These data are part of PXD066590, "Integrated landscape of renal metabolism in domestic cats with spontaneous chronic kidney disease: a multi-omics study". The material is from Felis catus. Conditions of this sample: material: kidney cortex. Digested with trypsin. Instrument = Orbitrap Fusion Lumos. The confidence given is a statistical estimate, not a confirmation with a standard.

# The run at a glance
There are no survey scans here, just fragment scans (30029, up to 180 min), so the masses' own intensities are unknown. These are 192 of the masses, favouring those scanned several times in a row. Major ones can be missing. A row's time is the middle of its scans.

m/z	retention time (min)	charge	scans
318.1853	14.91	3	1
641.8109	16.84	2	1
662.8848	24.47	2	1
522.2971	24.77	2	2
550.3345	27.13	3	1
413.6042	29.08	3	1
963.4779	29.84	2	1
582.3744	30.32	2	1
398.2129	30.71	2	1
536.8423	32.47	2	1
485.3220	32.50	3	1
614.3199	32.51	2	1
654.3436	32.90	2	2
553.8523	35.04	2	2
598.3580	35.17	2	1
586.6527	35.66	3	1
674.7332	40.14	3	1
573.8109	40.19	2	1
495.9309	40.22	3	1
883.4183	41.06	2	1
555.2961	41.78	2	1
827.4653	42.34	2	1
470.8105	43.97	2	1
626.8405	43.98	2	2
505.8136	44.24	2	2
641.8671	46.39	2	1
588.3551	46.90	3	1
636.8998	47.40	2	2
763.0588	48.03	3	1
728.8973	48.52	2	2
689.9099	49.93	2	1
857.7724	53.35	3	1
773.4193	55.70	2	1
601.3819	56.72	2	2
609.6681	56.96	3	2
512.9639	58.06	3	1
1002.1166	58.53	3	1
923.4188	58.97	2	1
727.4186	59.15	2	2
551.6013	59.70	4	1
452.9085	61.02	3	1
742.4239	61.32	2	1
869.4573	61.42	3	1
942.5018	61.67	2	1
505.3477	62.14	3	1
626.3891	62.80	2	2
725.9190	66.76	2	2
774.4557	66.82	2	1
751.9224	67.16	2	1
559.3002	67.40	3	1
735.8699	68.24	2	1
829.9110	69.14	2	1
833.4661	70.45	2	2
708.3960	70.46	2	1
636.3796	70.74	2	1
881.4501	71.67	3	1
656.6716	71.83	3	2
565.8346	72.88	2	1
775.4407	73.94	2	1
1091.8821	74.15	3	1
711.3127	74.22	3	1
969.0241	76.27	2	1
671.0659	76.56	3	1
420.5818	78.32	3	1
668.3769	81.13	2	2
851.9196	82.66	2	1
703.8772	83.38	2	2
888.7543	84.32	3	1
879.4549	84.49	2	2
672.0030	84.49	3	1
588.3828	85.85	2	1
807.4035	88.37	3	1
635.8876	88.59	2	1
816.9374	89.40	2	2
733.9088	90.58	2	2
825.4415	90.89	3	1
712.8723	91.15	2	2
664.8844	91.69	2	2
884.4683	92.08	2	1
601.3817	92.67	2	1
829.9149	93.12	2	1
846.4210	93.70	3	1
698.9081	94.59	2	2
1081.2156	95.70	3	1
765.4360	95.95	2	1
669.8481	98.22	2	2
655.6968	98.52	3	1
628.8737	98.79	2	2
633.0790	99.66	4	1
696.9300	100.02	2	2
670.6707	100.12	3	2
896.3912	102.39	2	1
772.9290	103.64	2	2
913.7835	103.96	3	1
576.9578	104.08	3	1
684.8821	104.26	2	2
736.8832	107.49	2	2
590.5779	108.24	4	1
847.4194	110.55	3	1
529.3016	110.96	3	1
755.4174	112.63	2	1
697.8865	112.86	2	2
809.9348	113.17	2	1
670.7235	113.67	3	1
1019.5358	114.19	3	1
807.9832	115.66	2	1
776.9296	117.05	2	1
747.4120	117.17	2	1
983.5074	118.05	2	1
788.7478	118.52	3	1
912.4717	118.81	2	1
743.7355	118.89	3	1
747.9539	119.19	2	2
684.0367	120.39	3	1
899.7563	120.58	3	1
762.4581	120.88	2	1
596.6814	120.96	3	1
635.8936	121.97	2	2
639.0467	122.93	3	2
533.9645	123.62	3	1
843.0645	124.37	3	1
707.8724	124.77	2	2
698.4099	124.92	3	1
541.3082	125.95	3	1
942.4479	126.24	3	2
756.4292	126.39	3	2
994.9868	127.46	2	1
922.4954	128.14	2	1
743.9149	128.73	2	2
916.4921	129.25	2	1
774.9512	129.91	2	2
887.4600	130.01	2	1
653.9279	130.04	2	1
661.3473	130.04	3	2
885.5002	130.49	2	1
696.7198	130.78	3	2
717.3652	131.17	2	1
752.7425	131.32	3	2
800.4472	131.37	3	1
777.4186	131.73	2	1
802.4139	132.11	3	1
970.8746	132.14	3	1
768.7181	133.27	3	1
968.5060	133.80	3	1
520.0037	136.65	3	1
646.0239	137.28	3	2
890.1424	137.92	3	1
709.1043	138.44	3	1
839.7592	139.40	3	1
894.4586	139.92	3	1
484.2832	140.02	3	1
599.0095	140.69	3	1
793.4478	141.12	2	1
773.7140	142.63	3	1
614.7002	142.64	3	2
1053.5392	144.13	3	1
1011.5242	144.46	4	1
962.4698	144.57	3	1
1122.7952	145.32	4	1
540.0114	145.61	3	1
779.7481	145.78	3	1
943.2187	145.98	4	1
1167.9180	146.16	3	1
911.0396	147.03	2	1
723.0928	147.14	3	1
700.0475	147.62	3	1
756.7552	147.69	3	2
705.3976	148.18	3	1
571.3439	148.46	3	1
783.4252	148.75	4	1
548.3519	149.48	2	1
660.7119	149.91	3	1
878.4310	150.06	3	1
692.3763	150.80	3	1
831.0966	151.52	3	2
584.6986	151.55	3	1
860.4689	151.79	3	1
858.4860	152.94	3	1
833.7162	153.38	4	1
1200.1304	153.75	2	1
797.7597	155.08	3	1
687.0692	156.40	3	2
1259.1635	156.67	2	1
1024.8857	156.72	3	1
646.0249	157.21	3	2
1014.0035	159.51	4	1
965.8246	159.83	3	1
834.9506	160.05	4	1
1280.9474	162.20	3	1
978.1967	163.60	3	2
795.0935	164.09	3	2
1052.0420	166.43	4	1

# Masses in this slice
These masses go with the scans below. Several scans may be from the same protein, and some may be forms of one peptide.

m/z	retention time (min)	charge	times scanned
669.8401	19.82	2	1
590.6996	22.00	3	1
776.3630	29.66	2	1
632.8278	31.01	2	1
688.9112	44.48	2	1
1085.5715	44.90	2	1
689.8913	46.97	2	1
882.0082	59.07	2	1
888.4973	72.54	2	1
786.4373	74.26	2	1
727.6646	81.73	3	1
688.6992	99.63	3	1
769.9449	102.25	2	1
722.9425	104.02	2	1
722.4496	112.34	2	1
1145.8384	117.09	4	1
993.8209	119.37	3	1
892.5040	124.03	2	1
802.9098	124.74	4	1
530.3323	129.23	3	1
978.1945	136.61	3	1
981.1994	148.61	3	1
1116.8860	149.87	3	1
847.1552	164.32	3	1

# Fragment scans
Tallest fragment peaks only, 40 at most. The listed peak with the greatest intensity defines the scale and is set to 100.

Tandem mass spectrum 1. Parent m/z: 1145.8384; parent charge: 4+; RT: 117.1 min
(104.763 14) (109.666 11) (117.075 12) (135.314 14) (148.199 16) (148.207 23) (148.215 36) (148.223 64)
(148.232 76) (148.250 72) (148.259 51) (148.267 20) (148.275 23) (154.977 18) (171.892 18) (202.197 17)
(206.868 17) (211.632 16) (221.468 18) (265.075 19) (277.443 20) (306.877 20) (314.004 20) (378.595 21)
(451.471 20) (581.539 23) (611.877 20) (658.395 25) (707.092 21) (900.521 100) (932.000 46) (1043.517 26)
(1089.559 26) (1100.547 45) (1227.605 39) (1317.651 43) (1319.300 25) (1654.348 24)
Suggested sequence: [TMT6plex]-LLDSLEPPGEPGPSTNIPENDTVDGRDEK[TMT6plex]PAASDSSGK[TMT6plex] with an M+1 precursor [tentative]
Annotation: b6+ (900.521) | y14++ (932.000) | y28+++ (1100.547) | b4+ (658.395)

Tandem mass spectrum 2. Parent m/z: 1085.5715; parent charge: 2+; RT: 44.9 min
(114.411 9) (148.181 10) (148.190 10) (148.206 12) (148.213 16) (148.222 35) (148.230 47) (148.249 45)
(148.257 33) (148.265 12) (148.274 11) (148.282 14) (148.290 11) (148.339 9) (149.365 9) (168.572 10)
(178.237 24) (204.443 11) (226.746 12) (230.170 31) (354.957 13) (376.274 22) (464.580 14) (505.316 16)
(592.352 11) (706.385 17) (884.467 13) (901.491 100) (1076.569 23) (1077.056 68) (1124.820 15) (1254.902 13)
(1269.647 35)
Suggested sequence: [TMT6plex]-LRTEGDGEYTLNSEK[TMT6plex] [fairly confident]
Annotation: b6+ (901.491) | parent-NH3++ (1077.056) | y9+ (1269.647) | tag ion (230.170) | parent-H2O++ (1076.569) | y1+ (376.274) | y4+ (706.385) | y2+ (505.316) | b6-NH3+ (884.467) | y3+ (592.352)

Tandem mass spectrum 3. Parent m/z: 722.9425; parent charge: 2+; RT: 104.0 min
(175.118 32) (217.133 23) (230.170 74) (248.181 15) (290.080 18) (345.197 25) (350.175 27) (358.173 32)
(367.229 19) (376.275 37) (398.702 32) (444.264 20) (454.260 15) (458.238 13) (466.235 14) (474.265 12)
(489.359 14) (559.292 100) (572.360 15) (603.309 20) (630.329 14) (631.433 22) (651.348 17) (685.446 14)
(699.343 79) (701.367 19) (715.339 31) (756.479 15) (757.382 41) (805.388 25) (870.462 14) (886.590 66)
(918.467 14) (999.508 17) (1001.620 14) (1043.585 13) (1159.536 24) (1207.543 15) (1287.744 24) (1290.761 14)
Suggested sequence: [TMT6plex]-DVN[Deamidated]AAIAAIK[TMT6plex] [confident]
Annotation: b3+ (559.292) | tag ion (230.170) | y7+ (886.590) | y1+ (376.275) | b1+ (345.197) | y4+ (631.433) | b2+ (444.264) | b5+ (701.367) | b4+ (630.329) | y8+ (1001.620) | y2+ (489.359)

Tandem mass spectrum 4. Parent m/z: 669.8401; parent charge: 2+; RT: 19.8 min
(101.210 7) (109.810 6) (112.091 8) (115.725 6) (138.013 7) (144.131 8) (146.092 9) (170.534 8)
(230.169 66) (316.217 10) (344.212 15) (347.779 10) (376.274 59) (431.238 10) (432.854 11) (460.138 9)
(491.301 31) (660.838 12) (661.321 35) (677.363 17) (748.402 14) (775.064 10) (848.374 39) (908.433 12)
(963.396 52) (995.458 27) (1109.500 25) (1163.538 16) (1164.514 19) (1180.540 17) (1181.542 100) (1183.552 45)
Suggested sequence: [TMT6plex]-NSC[Carbamidomethyl]AADDK[TMT6plex] [confident]
Annotation: tag ion (230.169) | y1+ (376.274) | b7+ (963.396) | b6+ (848.374) | parent-NH3++ (661.321) | y2+ (491.301) | y7+ (995.458) | y4+ (677.363) | b1+ (344.212) | y5+ (748.402) | y6+ (908.433) | parent-H2O++ (660.838) | a1+ (316.217) | b2+ (431.238)

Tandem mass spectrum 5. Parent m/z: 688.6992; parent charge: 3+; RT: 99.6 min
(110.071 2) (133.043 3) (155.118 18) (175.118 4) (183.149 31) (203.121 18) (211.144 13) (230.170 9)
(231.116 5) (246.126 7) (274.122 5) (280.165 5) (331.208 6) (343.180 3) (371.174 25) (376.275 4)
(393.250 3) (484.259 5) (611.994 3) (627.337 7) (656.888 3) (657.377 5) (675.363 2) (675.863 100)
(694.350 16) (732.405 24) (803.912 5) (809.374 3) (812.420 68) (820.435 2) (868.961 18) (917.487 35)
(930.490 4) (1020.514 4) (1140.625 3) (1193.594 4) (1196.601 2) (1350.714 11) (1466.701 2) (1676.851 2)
Suggested sequence: VMPIC[Carbamidomethyl]LPSK[TMT6plex]DYAEVGR [confident]
Annotation: y10++ (675.863) | y12++ (812.420) | y14++ (917.487) | int(PI-CO) (183.149) | int(PIC[Carbamidomethyl]) (371.174) | y11++ (732.405) | y13++ (868.961) | a2+ (203.121) | y6+ (694.350) | int(PI) (211.144) | y10+ (1350.714) | tag ion (230.170) | int(IC[Carbamidomethyl]-CO) (246.126) | y9++ (627.337) | y3+ (331.208) | int(PIC[Carbamidomethyl]L) (484.259) | y12-NH3++ (803.912) | int(IC[Carbamidomethyl]) (274.122) | int(PSK[TMT6plex]D) (657.377) | b2+ (231.116) | y1+ (175.118) | Imm-C(cam) (133.043) | y7+ (809.374) | y14+++ (611.994) | int(PSK[TMT6plex]DY) (820.435)

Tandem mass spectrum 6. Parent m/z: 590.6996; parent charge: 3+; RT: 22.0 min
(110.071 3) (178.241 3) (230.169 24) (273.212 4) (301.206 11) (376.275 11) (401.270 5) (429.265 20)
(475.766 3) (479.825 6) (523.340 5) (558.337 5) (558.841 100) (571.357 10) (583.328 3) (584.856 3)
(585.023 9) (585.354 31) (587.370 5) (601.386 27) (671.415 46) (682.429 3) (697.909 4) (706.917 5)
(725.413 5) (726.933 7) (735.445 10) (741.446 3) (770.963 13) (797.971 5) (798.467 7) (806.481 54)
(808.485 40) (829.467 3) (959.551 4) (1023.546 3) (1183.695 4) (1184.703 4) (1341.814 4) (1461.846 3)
Suggested sequence: [TMT6plex]-AQPAQSK[TMT6plex]PQK[TMT6plex] [confident]
Annotation: y8++ (671.415) | b7++ (585.354) | y3+ (601.386) | tag ion (230.169) | b2+ (429.265) | b1+ (301.206) | y1+ (376.275) | y9++ (735.445) | parent-NH3+++ (585.023) | y9-NH3++ (726.933) | y4++ (479.825) | b5+ (725.413) | y5++ (523.340) | y6++ (587.370) | a2+ (401.270) | b9++ (697.909) | y8+ (1341.814) | a1+ (273.212) | int(PAQSK[TMT6plex]) (741.446)

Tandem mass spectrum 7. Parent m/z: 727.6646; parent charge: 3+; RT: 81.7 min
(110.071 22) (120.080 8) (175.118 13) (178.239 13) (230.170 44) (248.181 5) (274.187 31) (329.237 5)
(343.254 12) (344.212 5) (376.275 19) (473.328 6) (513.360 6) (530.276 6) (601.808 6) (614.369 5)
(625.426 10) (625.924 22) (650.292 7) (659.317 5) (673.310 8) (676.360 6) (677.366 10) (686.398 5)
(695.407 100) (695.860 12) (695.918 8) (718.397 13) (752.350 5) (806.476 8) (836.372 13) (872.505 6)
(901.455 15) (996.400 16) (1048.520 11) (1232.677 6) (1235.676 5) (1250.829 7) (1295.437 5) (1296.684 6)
Suggested sequence: [TMT6plex]-NAN[Deamidated]SLGGGFHC[Carbamidomethyl]WTC[Carbamidomethyl]DVR [fairly confident] or [TMT6plex]-N[Deamidated]ANSLGGGFHC[Carbamidomethyl]WTC[Carbamidomethyl]DVR [doubtful]
Annotation under the best match: tag ion (230.170) | y2+ (274.187) | Imm-H (110.071) | y7+ (996.400) | b8+ (901.455) | y1+ (175.118) | y6+ (836.372) | b9+ (1048.520) | b11++ (673.310) | Imm-F (120.080) | y5+ (650.292) | b3+ (530.276) | b1+ (344.212)

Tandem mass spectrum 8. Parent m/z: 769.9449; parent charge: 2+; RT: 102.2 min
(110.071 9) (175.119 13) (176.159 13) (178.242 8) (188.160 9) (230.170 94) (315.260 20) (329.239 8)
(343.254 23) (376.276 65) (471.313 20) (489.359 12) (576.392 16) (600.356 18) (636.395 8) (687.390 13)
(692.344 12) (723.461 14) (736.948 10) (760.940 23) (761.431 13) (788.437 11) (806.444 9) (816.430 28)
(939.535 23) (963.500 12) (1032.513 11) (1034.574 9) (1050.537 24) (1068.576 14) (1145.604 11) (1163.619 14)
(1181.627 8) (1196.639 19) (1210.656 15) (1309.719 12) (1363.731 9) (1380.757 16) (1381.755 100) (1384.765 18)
Suggested sequence: [TMT6plex]-LQESEFSIK[TMT6plex] [confident]
Annotation: tag ion (230.170) | y1+ (376.276) | b5+ (816.430) | b7+ (1050.537) | parent-H2O++ (760.940) | b1+ (343.254) | y6+ (939.535) | b2+ (471.313) | a1+ (315.260) | y8+ (1196.639) | b3+ (600.356) | y3+ (576.392) | y4+ (723.461) | b8+ (1163.619) | y7+ (1068.576) | parent-NH3++ (761.431) | b4+ (687.390) | y2+ (489.359) | b6+ (963.500) | a5+ (788.437) | b7-H2O+ (1032.513) | b8-H2O+ (1145.604)

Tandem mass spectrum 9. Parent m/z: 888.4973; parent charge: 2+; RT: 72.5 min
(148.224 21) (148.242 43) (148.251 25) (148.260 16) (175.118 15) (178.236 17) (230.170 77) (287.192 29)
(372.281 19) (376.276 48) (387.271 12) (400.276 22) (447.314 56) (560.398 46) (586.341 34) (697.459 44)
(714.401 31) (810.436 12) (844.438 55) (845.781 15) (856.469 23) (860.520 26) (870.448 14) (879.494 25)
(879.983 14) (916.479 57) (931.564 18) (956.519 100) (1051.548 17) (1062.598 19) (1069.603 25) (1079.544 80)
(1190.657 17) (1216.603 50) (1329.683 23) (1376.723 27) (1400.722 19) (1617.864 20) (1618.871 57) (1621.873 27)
Suggested sequence: [TMT6plex]-GIGEQMAYHLAK[TMT6plex] [confident]
Annotation: b8+ (1079.544) | tag ion (230.170) | b7+ (916.479) | y2+ (447.314) | b9+ (1216.603) | y1+ (376.276) | y3+ (560.398) | y4+ (697.459) | b4+ (586.341) | b5+ (714.401) | b1+ (287.192) | y10+ (1376.723) | y5+ (860.520) | parent-H2O++ (879.494) | b10+ (1329.683) | b2+ (400.276) | y7+ (1062.598) | b11+ (1400.722) | a2+ (372.281) | y6+ (931.564) | a8+ (1051.548) | y8+ (1190.657) | parent-NH3++ (879.983)

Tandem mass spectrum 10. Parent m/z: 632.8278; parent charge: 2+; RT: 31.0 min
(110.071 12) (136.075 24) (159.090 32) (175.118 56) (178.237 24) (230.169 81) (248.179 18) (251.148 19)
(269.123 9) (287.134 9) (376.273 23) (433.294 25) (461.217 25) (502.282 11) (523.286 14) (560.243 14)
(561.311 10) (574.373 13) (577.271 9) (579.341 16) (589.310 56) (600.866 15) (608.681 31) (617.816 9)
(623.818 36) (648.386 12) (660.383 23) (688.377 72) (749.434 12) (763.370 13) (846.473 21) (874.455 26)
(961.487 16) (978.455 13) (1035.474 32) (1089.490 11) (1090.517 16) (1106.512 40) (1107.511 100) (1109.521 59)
Suggested sequence: [TMT6plex]-GGSASVWSER [confident]
Annotation: tag ion (230.169) | b6+ (688.377) | y1+ (175.118) | b5+ (589.310) | parent-H2O++ (623.818) | Imm-W (159.090) | b7+ (874.455) | y8++ (461.217) | a6+ (660.383) | b9+ (1090.517) | b8+ (961.487) | y4-NH3+ (560.243) | y6+ (763.370) | y9+ (978.455) | b4+ (502.282) | a5+ (561.311) | y2-NH3+ (287.134) | y4+ (577.271)

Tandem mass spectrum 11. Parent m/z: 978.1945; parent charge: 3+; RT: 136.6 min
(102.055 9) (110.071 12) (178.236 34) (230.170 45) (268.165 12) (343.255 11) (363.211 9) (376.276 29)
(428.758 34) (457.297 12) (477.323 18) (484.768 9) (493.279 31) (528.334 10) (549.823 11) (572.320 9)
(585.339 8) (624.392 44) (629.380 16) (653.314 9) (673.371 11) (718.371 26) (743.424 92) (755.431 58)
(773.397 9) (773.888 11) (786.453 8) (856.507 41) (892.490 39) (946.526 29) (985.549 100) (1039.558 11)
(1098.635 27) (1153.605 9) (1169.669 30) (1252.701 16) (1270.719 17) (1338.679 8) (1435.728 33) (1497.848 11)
Suggested sequence: [TMT6plex]-LNATNIELATVQPGQNFHMFTK[TMT6plex] [confident]
Annotation: b7+ (985.549) | b5+ (743.424) | y4+ (755.431) | tag ion (230.170) | y3+ (624.392) | b6+ (856.507) | y5+ (892.490) | y10+ (1435.728) | b9+ (1169.669) | y1+ (376.276) | b8+ (1098.635) | y10++ (718.371) | y2+ (477.323) | b10+ (1270.719) | b10-H2O+ (1252.701) | b4+ (629.380) | b2+ (457.297) | Imm-H (110.071) | b1+ (343.255) | y6+ (1039.558) | b12+ (1497.848) | y11-NH3++ (773.888) | b3+ (528.334) | y7+ (1153.605) | y11-H2O++ (773.397) | Imm-E (102.055) | y9+ (1338.679)

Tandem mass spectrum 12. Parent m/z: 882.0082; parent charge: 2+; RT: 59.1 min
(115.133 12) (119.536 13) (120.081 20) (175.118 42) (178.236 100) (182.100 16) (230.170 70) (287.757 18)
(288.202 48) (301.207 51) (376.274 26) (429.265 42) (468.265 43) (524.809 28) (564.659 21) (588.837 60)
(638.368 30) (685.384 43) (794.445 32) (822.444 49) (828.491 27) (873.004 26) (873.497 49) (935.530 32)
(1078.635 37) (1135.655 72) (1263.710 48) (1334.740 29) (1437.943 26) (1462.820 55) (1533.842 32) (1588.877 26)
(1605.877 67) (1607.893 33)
Suggested sequence: [TMT6plex]-AQAQGHLLQVAELR [confident]
Annotation: y10+ (1135.655) | tag ion (230.170) | b9++ (588.837) | y13+ (1462.820) | b1+ (301.207) | parent-NH3++ (873.497) | b6+ (822.444) | y11+ (1263.710) | y2+ (288.202) | b7++ (468.265) | b5+ (685.384) | y1+ (175.118) | b2+ (429.265) | y9+ (1078.635) | b7+ (935.530) | a6+ (794.445) | b10++ (638.368) | y12+ (1334.740) | b8++ (524.809) | y7+ (828.491) | b13+ (1588.877) | parent-H2O++ (873.004)

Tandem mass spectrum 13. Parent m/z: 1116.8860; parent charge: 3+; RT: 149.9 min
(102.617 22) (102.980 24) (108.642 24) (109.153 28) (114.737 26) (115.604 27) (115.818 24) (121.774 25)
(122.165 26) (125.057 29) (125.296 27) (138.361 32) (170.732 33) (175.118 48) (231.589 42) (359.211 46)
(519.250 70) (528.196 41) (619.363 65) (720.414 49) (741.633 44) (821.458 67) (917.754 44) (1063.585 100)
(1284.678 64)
Suggested sequence: [TMT6plex]-EIFTTLEYGPVPESHAC[Carbamidomethyl]ALAWLDTQDR [fairly confident]
Annotation: b7+ (1063.585) | y4+ (519.250) | b5+ (821.458) | b3+ (619.363) | b4+ (720.414) | y1+ (175.118) | b1+ (359.211)

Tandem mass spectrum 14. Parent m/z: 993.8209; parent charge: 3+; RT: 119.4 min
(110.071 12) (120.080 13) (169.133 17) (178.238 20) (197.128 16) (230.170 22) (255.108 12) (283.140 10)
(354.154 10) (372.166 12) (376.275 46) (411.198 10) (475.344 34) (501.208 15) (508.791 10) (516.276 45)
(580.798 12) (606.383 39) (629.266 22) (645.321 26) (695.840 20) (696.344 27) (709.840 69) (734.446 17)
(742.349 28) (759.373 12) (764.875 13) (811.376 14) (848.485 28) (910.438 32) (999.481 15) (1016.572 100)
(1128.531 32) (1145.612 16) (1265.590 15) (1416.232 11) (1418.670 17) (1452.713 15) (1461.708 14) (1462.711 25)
Suggested sequence: AYHEQLSVAEITNAC[Carbamidomethyl]FEPANQMVK[TMT6plex] [confident]
Annotation: y7+ (1016.572) | y1+ (376.275) | y3+ (606.383) | y2+ (475.344) | b10+ (1128.531) | b8-H2O+ (910.438) | b6+ (742.349) | y5+ (848.485) | b5+ (629.266) | tag ion (230.170) | y4+ (734.446) | y8+ (1145.612) | b4+ (501.208) | b9+ (999.481) | y10+ (1452.713) | b7-H2O+ (811.376) | Imm-F (120.080) | b3+ (372.166) | Imm-H (110.071) | int(PANQ) (411.198) | y7++ (508.791) | int(PAN) (283.140) | b3-H2O+ (354.154)

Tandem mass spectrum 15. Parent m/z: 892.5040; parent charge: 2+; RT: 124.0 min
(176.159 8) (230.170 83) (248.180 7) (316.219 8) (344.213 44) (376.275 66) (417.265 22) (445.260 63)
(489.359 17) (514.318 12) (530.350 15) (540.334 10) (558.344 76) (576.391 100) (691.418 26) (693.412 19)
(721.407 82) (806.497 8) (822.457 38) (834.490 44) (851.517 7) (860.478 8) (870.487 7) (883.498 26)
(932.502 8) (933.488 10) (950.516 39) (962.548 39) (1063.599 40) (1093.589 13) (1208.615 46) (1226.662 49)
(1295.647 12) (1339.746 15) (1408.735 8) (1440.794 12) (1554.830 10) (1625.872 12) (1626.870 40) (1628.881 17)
Suggested sequence: [TMT6plex]-NTLYLQMDSLK[TMT6plex] [confident]
Annotation: y3+ (576.391) | tag ion (230.170) | b4+ (721.407) | b3+ (558.344) | y1+ (376.275) | b2+ (445.260) | y8+ (1226.662) | b8+ (1208.615) | b5+ (834.490) | b1+ (344.213) | y7+ (1063.599) | y6+ (950.516) | b6+ (962.548) | y5+ (822.457) | y4+ (691.418) | parent-H2O++ (883.498) | a2+ (417.265) | a4+ (693.412) | y2+ (489.359) | a3+ (530.350) | y9+ (1339.746) | b7+ (1093.589) | b9+ (1295.647) | y10+ (1440.794) | b3-H2O+ (540.334) | y6-NH3+ (933.488) | a1+ (316.219) | y6-H2O+ (932.502) | a5+ (806.497) | b10+ (1408.735)

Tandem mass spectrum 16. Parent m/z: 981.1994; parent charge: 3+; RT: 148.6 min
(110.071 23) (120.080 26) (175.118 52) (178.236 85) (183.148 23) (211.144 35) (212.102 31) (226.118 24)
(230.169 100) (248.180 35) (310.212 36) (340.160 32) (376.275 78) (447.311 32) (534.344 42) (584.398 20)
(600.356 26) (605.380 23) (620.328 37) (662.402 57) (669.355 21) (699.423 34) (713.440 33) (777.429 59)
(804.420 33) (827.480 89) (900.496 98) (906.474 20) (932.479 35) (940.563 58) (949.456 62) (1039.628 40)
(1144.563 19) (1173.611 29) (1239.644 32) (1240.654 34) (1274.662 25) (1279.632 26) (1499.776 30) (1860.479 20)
Suggested sequence: [TMT6plex]-QLIDSNPNQPLVILEMEN[Deamidated]GASAK[TMT6plex] with an M+1 precursor [fairly confident]
Annotation: tag ion (230.169) | b6+ (900.496) | y1+ (376.275) | y6+ (777.429) | y5+ (662.402) | y3+ (534.344) | int(PLV) (310.212) | b9+ isotope (1240.654) | b4+ (699.423) | y2+ (447.311) | b9+ (1239.644) | int(PNQ) (340.160) | y10+ (1279.632) | y4+ (605.380) | y7+ (906.474) | b3+ (584.398)

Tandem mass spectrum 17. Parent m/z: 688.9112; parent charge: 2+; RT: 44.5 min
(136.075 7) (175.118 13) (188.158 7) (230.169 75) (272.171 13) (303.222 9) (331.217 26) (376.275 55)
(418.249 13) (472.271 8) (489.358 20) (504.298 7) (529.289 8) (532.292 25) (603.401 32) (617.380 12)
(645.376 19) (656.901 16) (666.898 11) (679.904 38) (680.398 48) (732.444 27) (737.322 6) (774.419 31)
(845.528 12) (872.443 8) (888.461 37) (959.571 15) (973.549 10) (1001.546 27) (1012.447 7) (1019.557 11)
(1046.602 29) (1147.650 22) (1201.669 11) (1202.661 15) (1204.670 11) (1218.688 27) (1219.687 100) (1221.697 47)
Suggested sequence: [TMT6plex]-TSNLENIK[TMT6plex] [confident]
Annotation: tag ion (230.169) | y1+ (376.275) | parent-NH3++ (680.398) | parent-H2O++ (679.904) | b6+ (888.461) | y3+ (603.401) | b5+ (774.419) | y7+ (1046.602) | b7+ (1001.546) | y4+ (732.444) | b1+ (331.217) | b3+ (532.292) | y2+ (489.358) | b4+ (645.376) | y6+ (959.571) | b2+ (418.249) | a4+ (617.380) | y5+ (845.528) | a7+ (973.549) | a1+ (303.222) | a3+ (504.298)

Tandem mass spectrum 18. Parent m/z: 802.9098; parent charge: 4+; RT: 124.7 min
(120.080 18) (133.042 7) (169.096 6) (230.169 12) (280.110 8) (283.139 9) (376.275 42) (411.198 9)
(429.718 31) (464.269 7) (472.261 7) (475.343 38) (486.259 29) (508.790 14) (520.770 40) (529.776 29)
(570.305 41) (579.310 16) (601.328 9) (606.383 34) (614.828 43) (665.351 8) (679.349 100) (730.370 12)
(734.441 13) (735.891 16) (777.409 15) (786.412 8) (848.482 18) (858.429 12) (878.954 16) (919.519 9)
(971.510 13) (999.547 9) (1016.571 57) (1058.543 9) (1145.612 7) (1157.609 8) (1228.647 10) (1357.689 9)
Relative to scan 14, this peptide measures about 229.17 Da heavier. Recurring here: that scan's y1+, y2+, y3+, y4+, y5+, y7+, y7++ and y8+. Shifted by that mass: scan 14's b3+ to 601.328, b4+ to 730.370, b5+ to 858.429, b6+ to 971.510, b9+ to 1228.647.
Suggested sequence: [TMT6plex]-AYHEQLSVAEITNAC[Carbamidomethyl]FEPANQMVK[TMT6plex] [confident]
Annotation: b10++ (679.349) | y7+ (1016.571) | b9++ (614.828) | y1+ (376.275) | b8-H2O++ (570.305) | b7-H2O++ (520.770) | y2+ (475.343) | y3+ (606.383) | b5++ (429.718) | b6++ (486.259) | b7++ (529.776) | Imm-F (120.080) | y5+ (848.482) | b8++ (579.310) | b14++ (878.954) | b11++ (735.891) | b12-H2O++ (777.409) | y7++ (508.790) | b6+ (971.510) | y4+ (734.441) | b5+ (858.429) | b4+ (730.370) | tag ion (230.169) | b9+ (1228.647) | y7-NH3+ (999.547) | int(PAN) (283.139) | b3+ (601.328) | int(PANQ) (411.198) | b7+ (1058.543) | b10+ (1357.689) | y6+ (919.519) | b12++ (786.412) | b8+ (1157.609) | y8+ (1145.612) | Imm-C(cam) (133.042) | b2+ (464.269) | int(PA) (169.096)

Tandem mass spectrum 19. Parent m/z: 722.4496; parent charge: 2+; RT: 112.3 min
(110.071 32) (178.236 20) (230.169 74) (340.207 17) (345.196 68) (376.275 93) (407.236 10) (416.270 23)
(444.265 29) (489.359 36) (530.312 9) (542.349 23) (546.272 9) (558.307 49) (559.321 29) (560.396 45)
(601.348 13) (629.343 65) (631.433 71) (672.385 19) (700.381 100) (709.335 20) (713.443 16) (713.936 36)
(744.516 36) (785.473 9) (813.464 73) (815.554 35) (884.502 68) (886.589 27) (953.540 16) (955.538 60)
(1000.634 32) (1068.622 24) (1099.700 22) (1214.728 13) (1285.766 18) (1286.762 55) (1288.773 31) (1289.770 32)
Relative to scan 3, this peptide measures about 0.99 Da lighter. The peaks in common include scan 3's b1+, b2+, y1+, y2+, y4+ and y7+. Moved by the same mass: that scan's b3+ to 558.307, b4+ to 629.343, b5+ to 700.381, y8+ to 1000.634.
Suggested sequence: [TMT6plex]-DVNAAIAAIK[TMT6plex] [confident]
Annotation: b5+ (700.381) | y1+ (376.275) | tag ion (230.169) | b6+ (813.464) | y4+ (631.433) | b1+ (345.196) | b7+ (884.502) | b4+ (629.343) | b8+ (955.538) | b3+ (558.307) | y3+ (560.396) | parent-NH3++ (713.936) | y5+ (744.516) | y2+ (489.359) | y6+ (815.554) | y8+ (1000.634) | b2+ (444.265) | y7+ (886.589) | b9+ (1068.622) | a2+ (416.270) | y9+ (1099.700) | a5+ (672.385) | parent-H2O++ (713.443) | a4+ (601.348) | a6+ (785.473) | a3+ (530.312)

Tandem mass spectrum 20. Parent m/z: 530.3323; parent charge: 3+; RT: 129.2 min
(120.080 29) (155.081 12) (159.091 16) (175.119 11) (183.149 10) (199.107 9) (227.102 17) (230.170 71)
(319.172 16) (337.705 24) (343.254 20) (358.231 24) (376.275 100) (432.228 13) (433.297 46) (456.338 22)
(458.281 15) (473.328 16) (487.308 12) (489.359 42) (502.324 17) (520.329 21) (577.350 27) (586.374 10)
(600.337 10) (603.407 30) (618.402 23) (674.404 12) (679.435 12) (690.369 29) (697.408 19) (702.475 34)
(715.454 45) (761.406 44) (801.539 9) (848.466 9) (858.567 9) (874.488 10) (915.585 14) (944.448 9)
Suggested sequence: [TMT6plex]-IIFVVGGPGSGK[TMT6plex] [confident]
Annotation: y1+ (376.275) | tag ion (230.170) | y2+ (433.297) | b4+ (702.475) | b3+ (603.407) | Imm-F (120.080) | y4+ (577.350) | y5++ (337.705) | b2+ (456.338) | y3+ (520.329) | b1+ (343.254) | y3-H2O+ (502.324) | b7+ (915.585) | y5+ (674.404) | int(GP) (155.081) | b5+ (801.539) | b6+ (858.567)

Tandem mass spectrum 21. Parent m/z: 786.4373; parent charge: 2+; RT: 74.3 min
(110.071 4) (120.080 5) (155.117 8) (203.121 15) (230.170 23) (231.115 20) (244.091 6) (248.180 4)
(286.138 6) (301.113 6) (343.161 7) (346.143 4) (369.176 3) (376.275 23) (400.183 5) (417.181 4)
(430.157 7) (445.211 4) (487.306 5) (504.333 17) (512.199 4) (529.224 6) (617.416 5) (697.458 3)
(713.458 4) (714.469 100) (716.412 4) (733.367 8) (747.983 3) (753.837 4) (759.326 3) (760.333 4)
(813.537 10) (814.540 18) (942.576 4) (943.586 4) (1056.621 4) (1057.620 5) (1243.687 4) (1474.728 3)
Suggested sequence: VMVDANEVPIQK[TMT6plex] [confident]
Annotation: y4+ (714.469) | y1+ (376.275) | tag ion (230.170) | b2+ (231.115) | y2+ (504.333) | a2+ (203.121) | y5+ (813.537) | int(DANE) (430.157) | int(NEV) (343.161) | int(VDA) (286.138) | int(DAN) (301.113) | int(NE) (244.091) | y3+ (617.416) | int(VDAN) (400.183) | y7+ isotope (1057.620) | y2-NH3+ (487.306) | int(MVD) (346.143) | y7+ (1056.621) | y6+ isotope (943.586) | b4+ (445.211) | int(MVDA) (417.181) | y6+ (942.576) | b7+ (759.326)

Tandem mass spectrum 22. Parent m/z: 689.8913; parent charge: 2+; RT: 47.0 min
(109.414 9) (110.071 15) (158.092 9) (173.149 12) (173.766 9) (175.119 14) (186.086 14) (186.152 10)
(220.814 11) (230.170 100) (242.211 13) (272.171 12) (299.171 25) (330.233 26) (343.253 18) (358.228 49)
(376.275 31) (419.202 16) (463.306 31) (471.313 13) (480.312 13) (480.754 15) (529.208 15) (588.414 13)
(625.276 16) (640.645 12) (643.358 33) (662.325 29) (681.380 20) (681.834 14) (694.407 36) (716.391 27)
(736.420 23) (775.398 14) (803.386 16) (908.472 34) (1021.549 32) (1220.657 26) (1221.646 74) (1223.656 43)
Suggested sequence: [TMT6plex]-QLGDC[Carbamidomethyl]ISK[TMT6plex] [confident]
Annotation: tag ion (230.170) | b1+ (358.228) | y6+ (908.472) | b4+ (643.358) | y7+ (1021.549) | y2+ (463.306) | y1+ (376.275) | a1+ (330.233) | y4+ (736.420) | parent-NH3++ (681.380) | b5+ (803.386) | a5+ (775.398) | b2+ (471.313)

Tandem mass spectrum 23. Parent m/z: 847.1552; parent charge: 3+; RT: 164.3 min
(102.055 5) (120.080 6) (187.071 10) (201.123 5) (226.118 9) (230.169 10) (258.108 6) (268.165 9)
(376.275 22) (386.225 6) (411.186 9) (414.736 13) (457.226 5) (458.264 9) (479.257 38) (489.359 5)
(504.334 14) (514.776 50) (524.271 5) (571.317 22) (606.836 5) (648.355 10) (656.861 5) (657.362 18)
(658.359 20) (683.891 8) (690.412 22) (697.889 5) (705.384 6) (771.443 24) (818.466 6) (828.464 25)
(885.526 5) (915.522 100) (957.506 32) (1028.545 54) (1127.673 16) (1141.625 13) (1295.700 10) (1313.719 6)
Suggested sequence: [TMT6plex]-EIADLGEALATVVIPQWQK[TMT6plex] [confident]
Annotation: y5+ (915.522) | b8+ (1028.545) | b7+ (957.506) | b6+ (828.464) | b5+ (771.443) | y3+ (690.412) | y1+ (376.275) | b4+ (658.359) | y7+ (1127.673) | y2+ (504.334) | b9+ (1141.625) | b11-H2O+ (1295.700) | tag ion (230.169) | int(AD) (187.071) | int(PQ) (226.118) | y5++ (458.264) | y4+ (818.466) | int(GEA) (258.108) | b11+ (1313.719) | Imm-E (102.055) | int(TV) (201.123)

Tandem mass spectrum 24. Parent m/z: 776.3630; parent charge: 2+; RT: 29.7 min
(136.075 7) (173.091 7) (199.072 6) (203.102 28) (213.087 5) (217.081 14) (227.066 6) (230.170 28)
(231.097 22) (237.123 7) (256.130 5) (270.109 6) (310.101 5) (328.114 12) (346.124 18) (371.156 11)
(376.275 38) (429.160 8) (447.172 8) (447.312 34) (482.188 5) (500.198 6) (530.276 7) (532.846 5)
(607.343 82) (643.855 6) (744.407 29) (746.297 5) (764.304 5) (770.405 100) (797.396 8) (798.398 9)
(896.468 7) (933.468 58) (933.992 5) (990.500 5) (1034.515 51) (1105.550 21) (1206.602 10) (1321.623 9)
Suggested sequence: TEDTATYYC[Carbamidomethyl]AK[TMT6plex] [confident]
Annotation: y4+ (770.405) | y3+ (607.343) | y5+ (933.468) | y6+ (1034.515) | y1+ (376.275) | y2+ (447.312) | a2+ (203.102) | tag ion (230.170) | b2+ (231.097) | y7+ (1105.550) | b3+ (346.124) | int(DT) (217.081) | b3-H2O+ (328.114) | y8+ (1206.602) | y9+ (1321.623) | b4+ (447.172) | b4-H2O+ (429.160) | Imm-Y (136.075) | int(TA) (173.091) | b5-H2O+ (500.198) | int(DT-H2O) (199.072) | b7-H2O+ (764.304) | b2-H2O+ (213.087)

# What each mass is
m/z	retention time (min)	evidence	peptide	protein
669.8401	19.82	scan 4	[TMT6plex]-NSC[Carbamidomethyl]AADDK[TMT6plex]	GATM
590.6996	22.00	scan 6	[TMT6plex]-AQPAQSK[TMT6plex]PQK[TMT6plex]	PDLIM7
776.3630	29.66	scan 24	TEDTATYYC[Carbamidomethyl]AK[TMT6plex]	Ig-like domain-containing protein (A0ABI7Y1J8)
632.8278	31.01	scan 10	[TMT6plex]-GGSASVWSER	ALDH16A1
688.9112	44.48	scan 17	[TMT6plex]-TSNLENIK[TMT6plex]	HNMT
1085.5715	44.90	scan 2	[TMT6plex]-LRTEGDGEYTLNSEK[TMT6plex]	Haptoglobin (E3UTY9)
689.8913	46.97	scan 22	[TMT6plex]-QLGDC[Carbamidomethyl]ISK[TMT6plex]	ALCAM
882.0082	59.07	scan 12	[TMT6plex]-AQAQGHLLQVAELR	ALDH16A1
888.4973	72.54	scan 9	[TMT6plex]-GIGEQMAYHLAK[TMT6plex]	HSD11B1
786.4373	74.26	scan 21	VMVDANEVPIQK[TMT6plex]	GATM
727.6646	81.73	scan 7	[TMT6plex]-NAN[Deamidated]SLGGGFHC[Carbamidomethyl]WTC[Carbamidomethyl]DVR (site uncertain)	GATM
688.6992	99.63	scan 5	VMPIC[Carbamidomethyl]LPSK[TMT6plex]DYAEVGR	Haptoglobin (E3UTY9)
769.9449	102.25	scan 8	[TMT6plex]-LQESEFSIK[TMT6plex]	HNMT
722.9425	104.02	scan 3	[TMT6plex]-DVN[Deamidated]AAIAAIK[TMT6plex]	TUBA4A
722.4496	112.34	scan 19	[TMT6plex]-DVNAAIAAIK[TMT6plex]	TUBA4A
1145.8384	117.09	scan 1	[TMT6plex]-LLDSLEPPGEPGPSTNIPENDTVDGRDEK[TMT6plex]PAASDSSGK[TMT6plex] with an M+1 precursor (uncertain)	TFG, if the peptide is right
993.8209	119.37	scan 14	AYHEQLSVAEITNAC[Carbamidomethyl]FEPANQMVK[TMT6plex]	TUBA4A
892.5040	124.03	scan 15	[TMT6plex]-NTLYLQMDSLK[TMT6plex]	Ig-like domain-containing protein (A0ABI7Y1J8) (or a close relative)
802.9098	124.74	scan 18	[TMT6plex]-AYHEQLSVAEITNAC[Carbamidomethyl]FEPANQMVK[TMT6plex]	TUBA4A
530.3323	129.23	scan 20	[TMT6plex]-IIFVVGGPGSGK[TMT6plex]	AK1
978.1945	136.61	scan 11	[TMT6plex]-LNATNIELATVQPGQNFHMFTK[TMT6plex]	PSMA5
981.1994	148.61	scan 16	[TMT6plex]-QLIDSNPNQPLVILEMEN[Deamidated]GASAK[TMT6plex] with an M+1 precursor	AARS1
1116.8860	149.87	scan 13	[TMT6plex]-EIFTTLEYGPVPESHAC[Carbamidomethyl]ALAWLDTQDR	ALDH16A1
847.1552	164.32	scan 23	[TMT6plex]-EIADLGEALATVVIPQWQK[TMT6plex]	AARS1

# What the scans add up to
- Scans 2 and 5: 2 peptides of Haptoglobin (E3UTY9). These scans cover residues 58-72 and 203-218 of its 347 residues.
- Scans 3, 14, 18 and 19: 2 peptides of Tubulin alpha chain (TUBA4A, A0ABI8A487). These scans cover residues 292-315 and 338-347 of its 459 residues.
- Scans 4, 7 and 21: 3 peptides of Glycine amidinotransferase (GATM, A0ABI8A4C5). These scans cover residues 80-87, 402-413 and 429-445 of its 455 residues.
- Scans 8 and 17: 2 peptides of Histamine N-methyltransferase (HNMT, A0ABI7YUR2). These scans cover residues 105-112 and 266-274 of its 292 residues.
- Scans 10, 12 and 13: 3 peptides of Aldehyde dehydrogenase family 16 member A1 (ALDH16A1, A0ABI7Z9S8). These scans cover residues 12-38, 425-434 and 638-651 of its 802 residues.
- Scans 15 and 24: 2 peptides of Ig-like domain-containing protein (A0ABI7Y1J8). These scans cover residues 96-117 of its 471 residues. 1 of the peptides could also come from a close relative.
- Scans 16 and 23: 2 peptides of Alanine--tRNA ligase (AARS1, A0ABI7WAV0). These scans cover residues 803-821 and 856-878 of its 977 residues.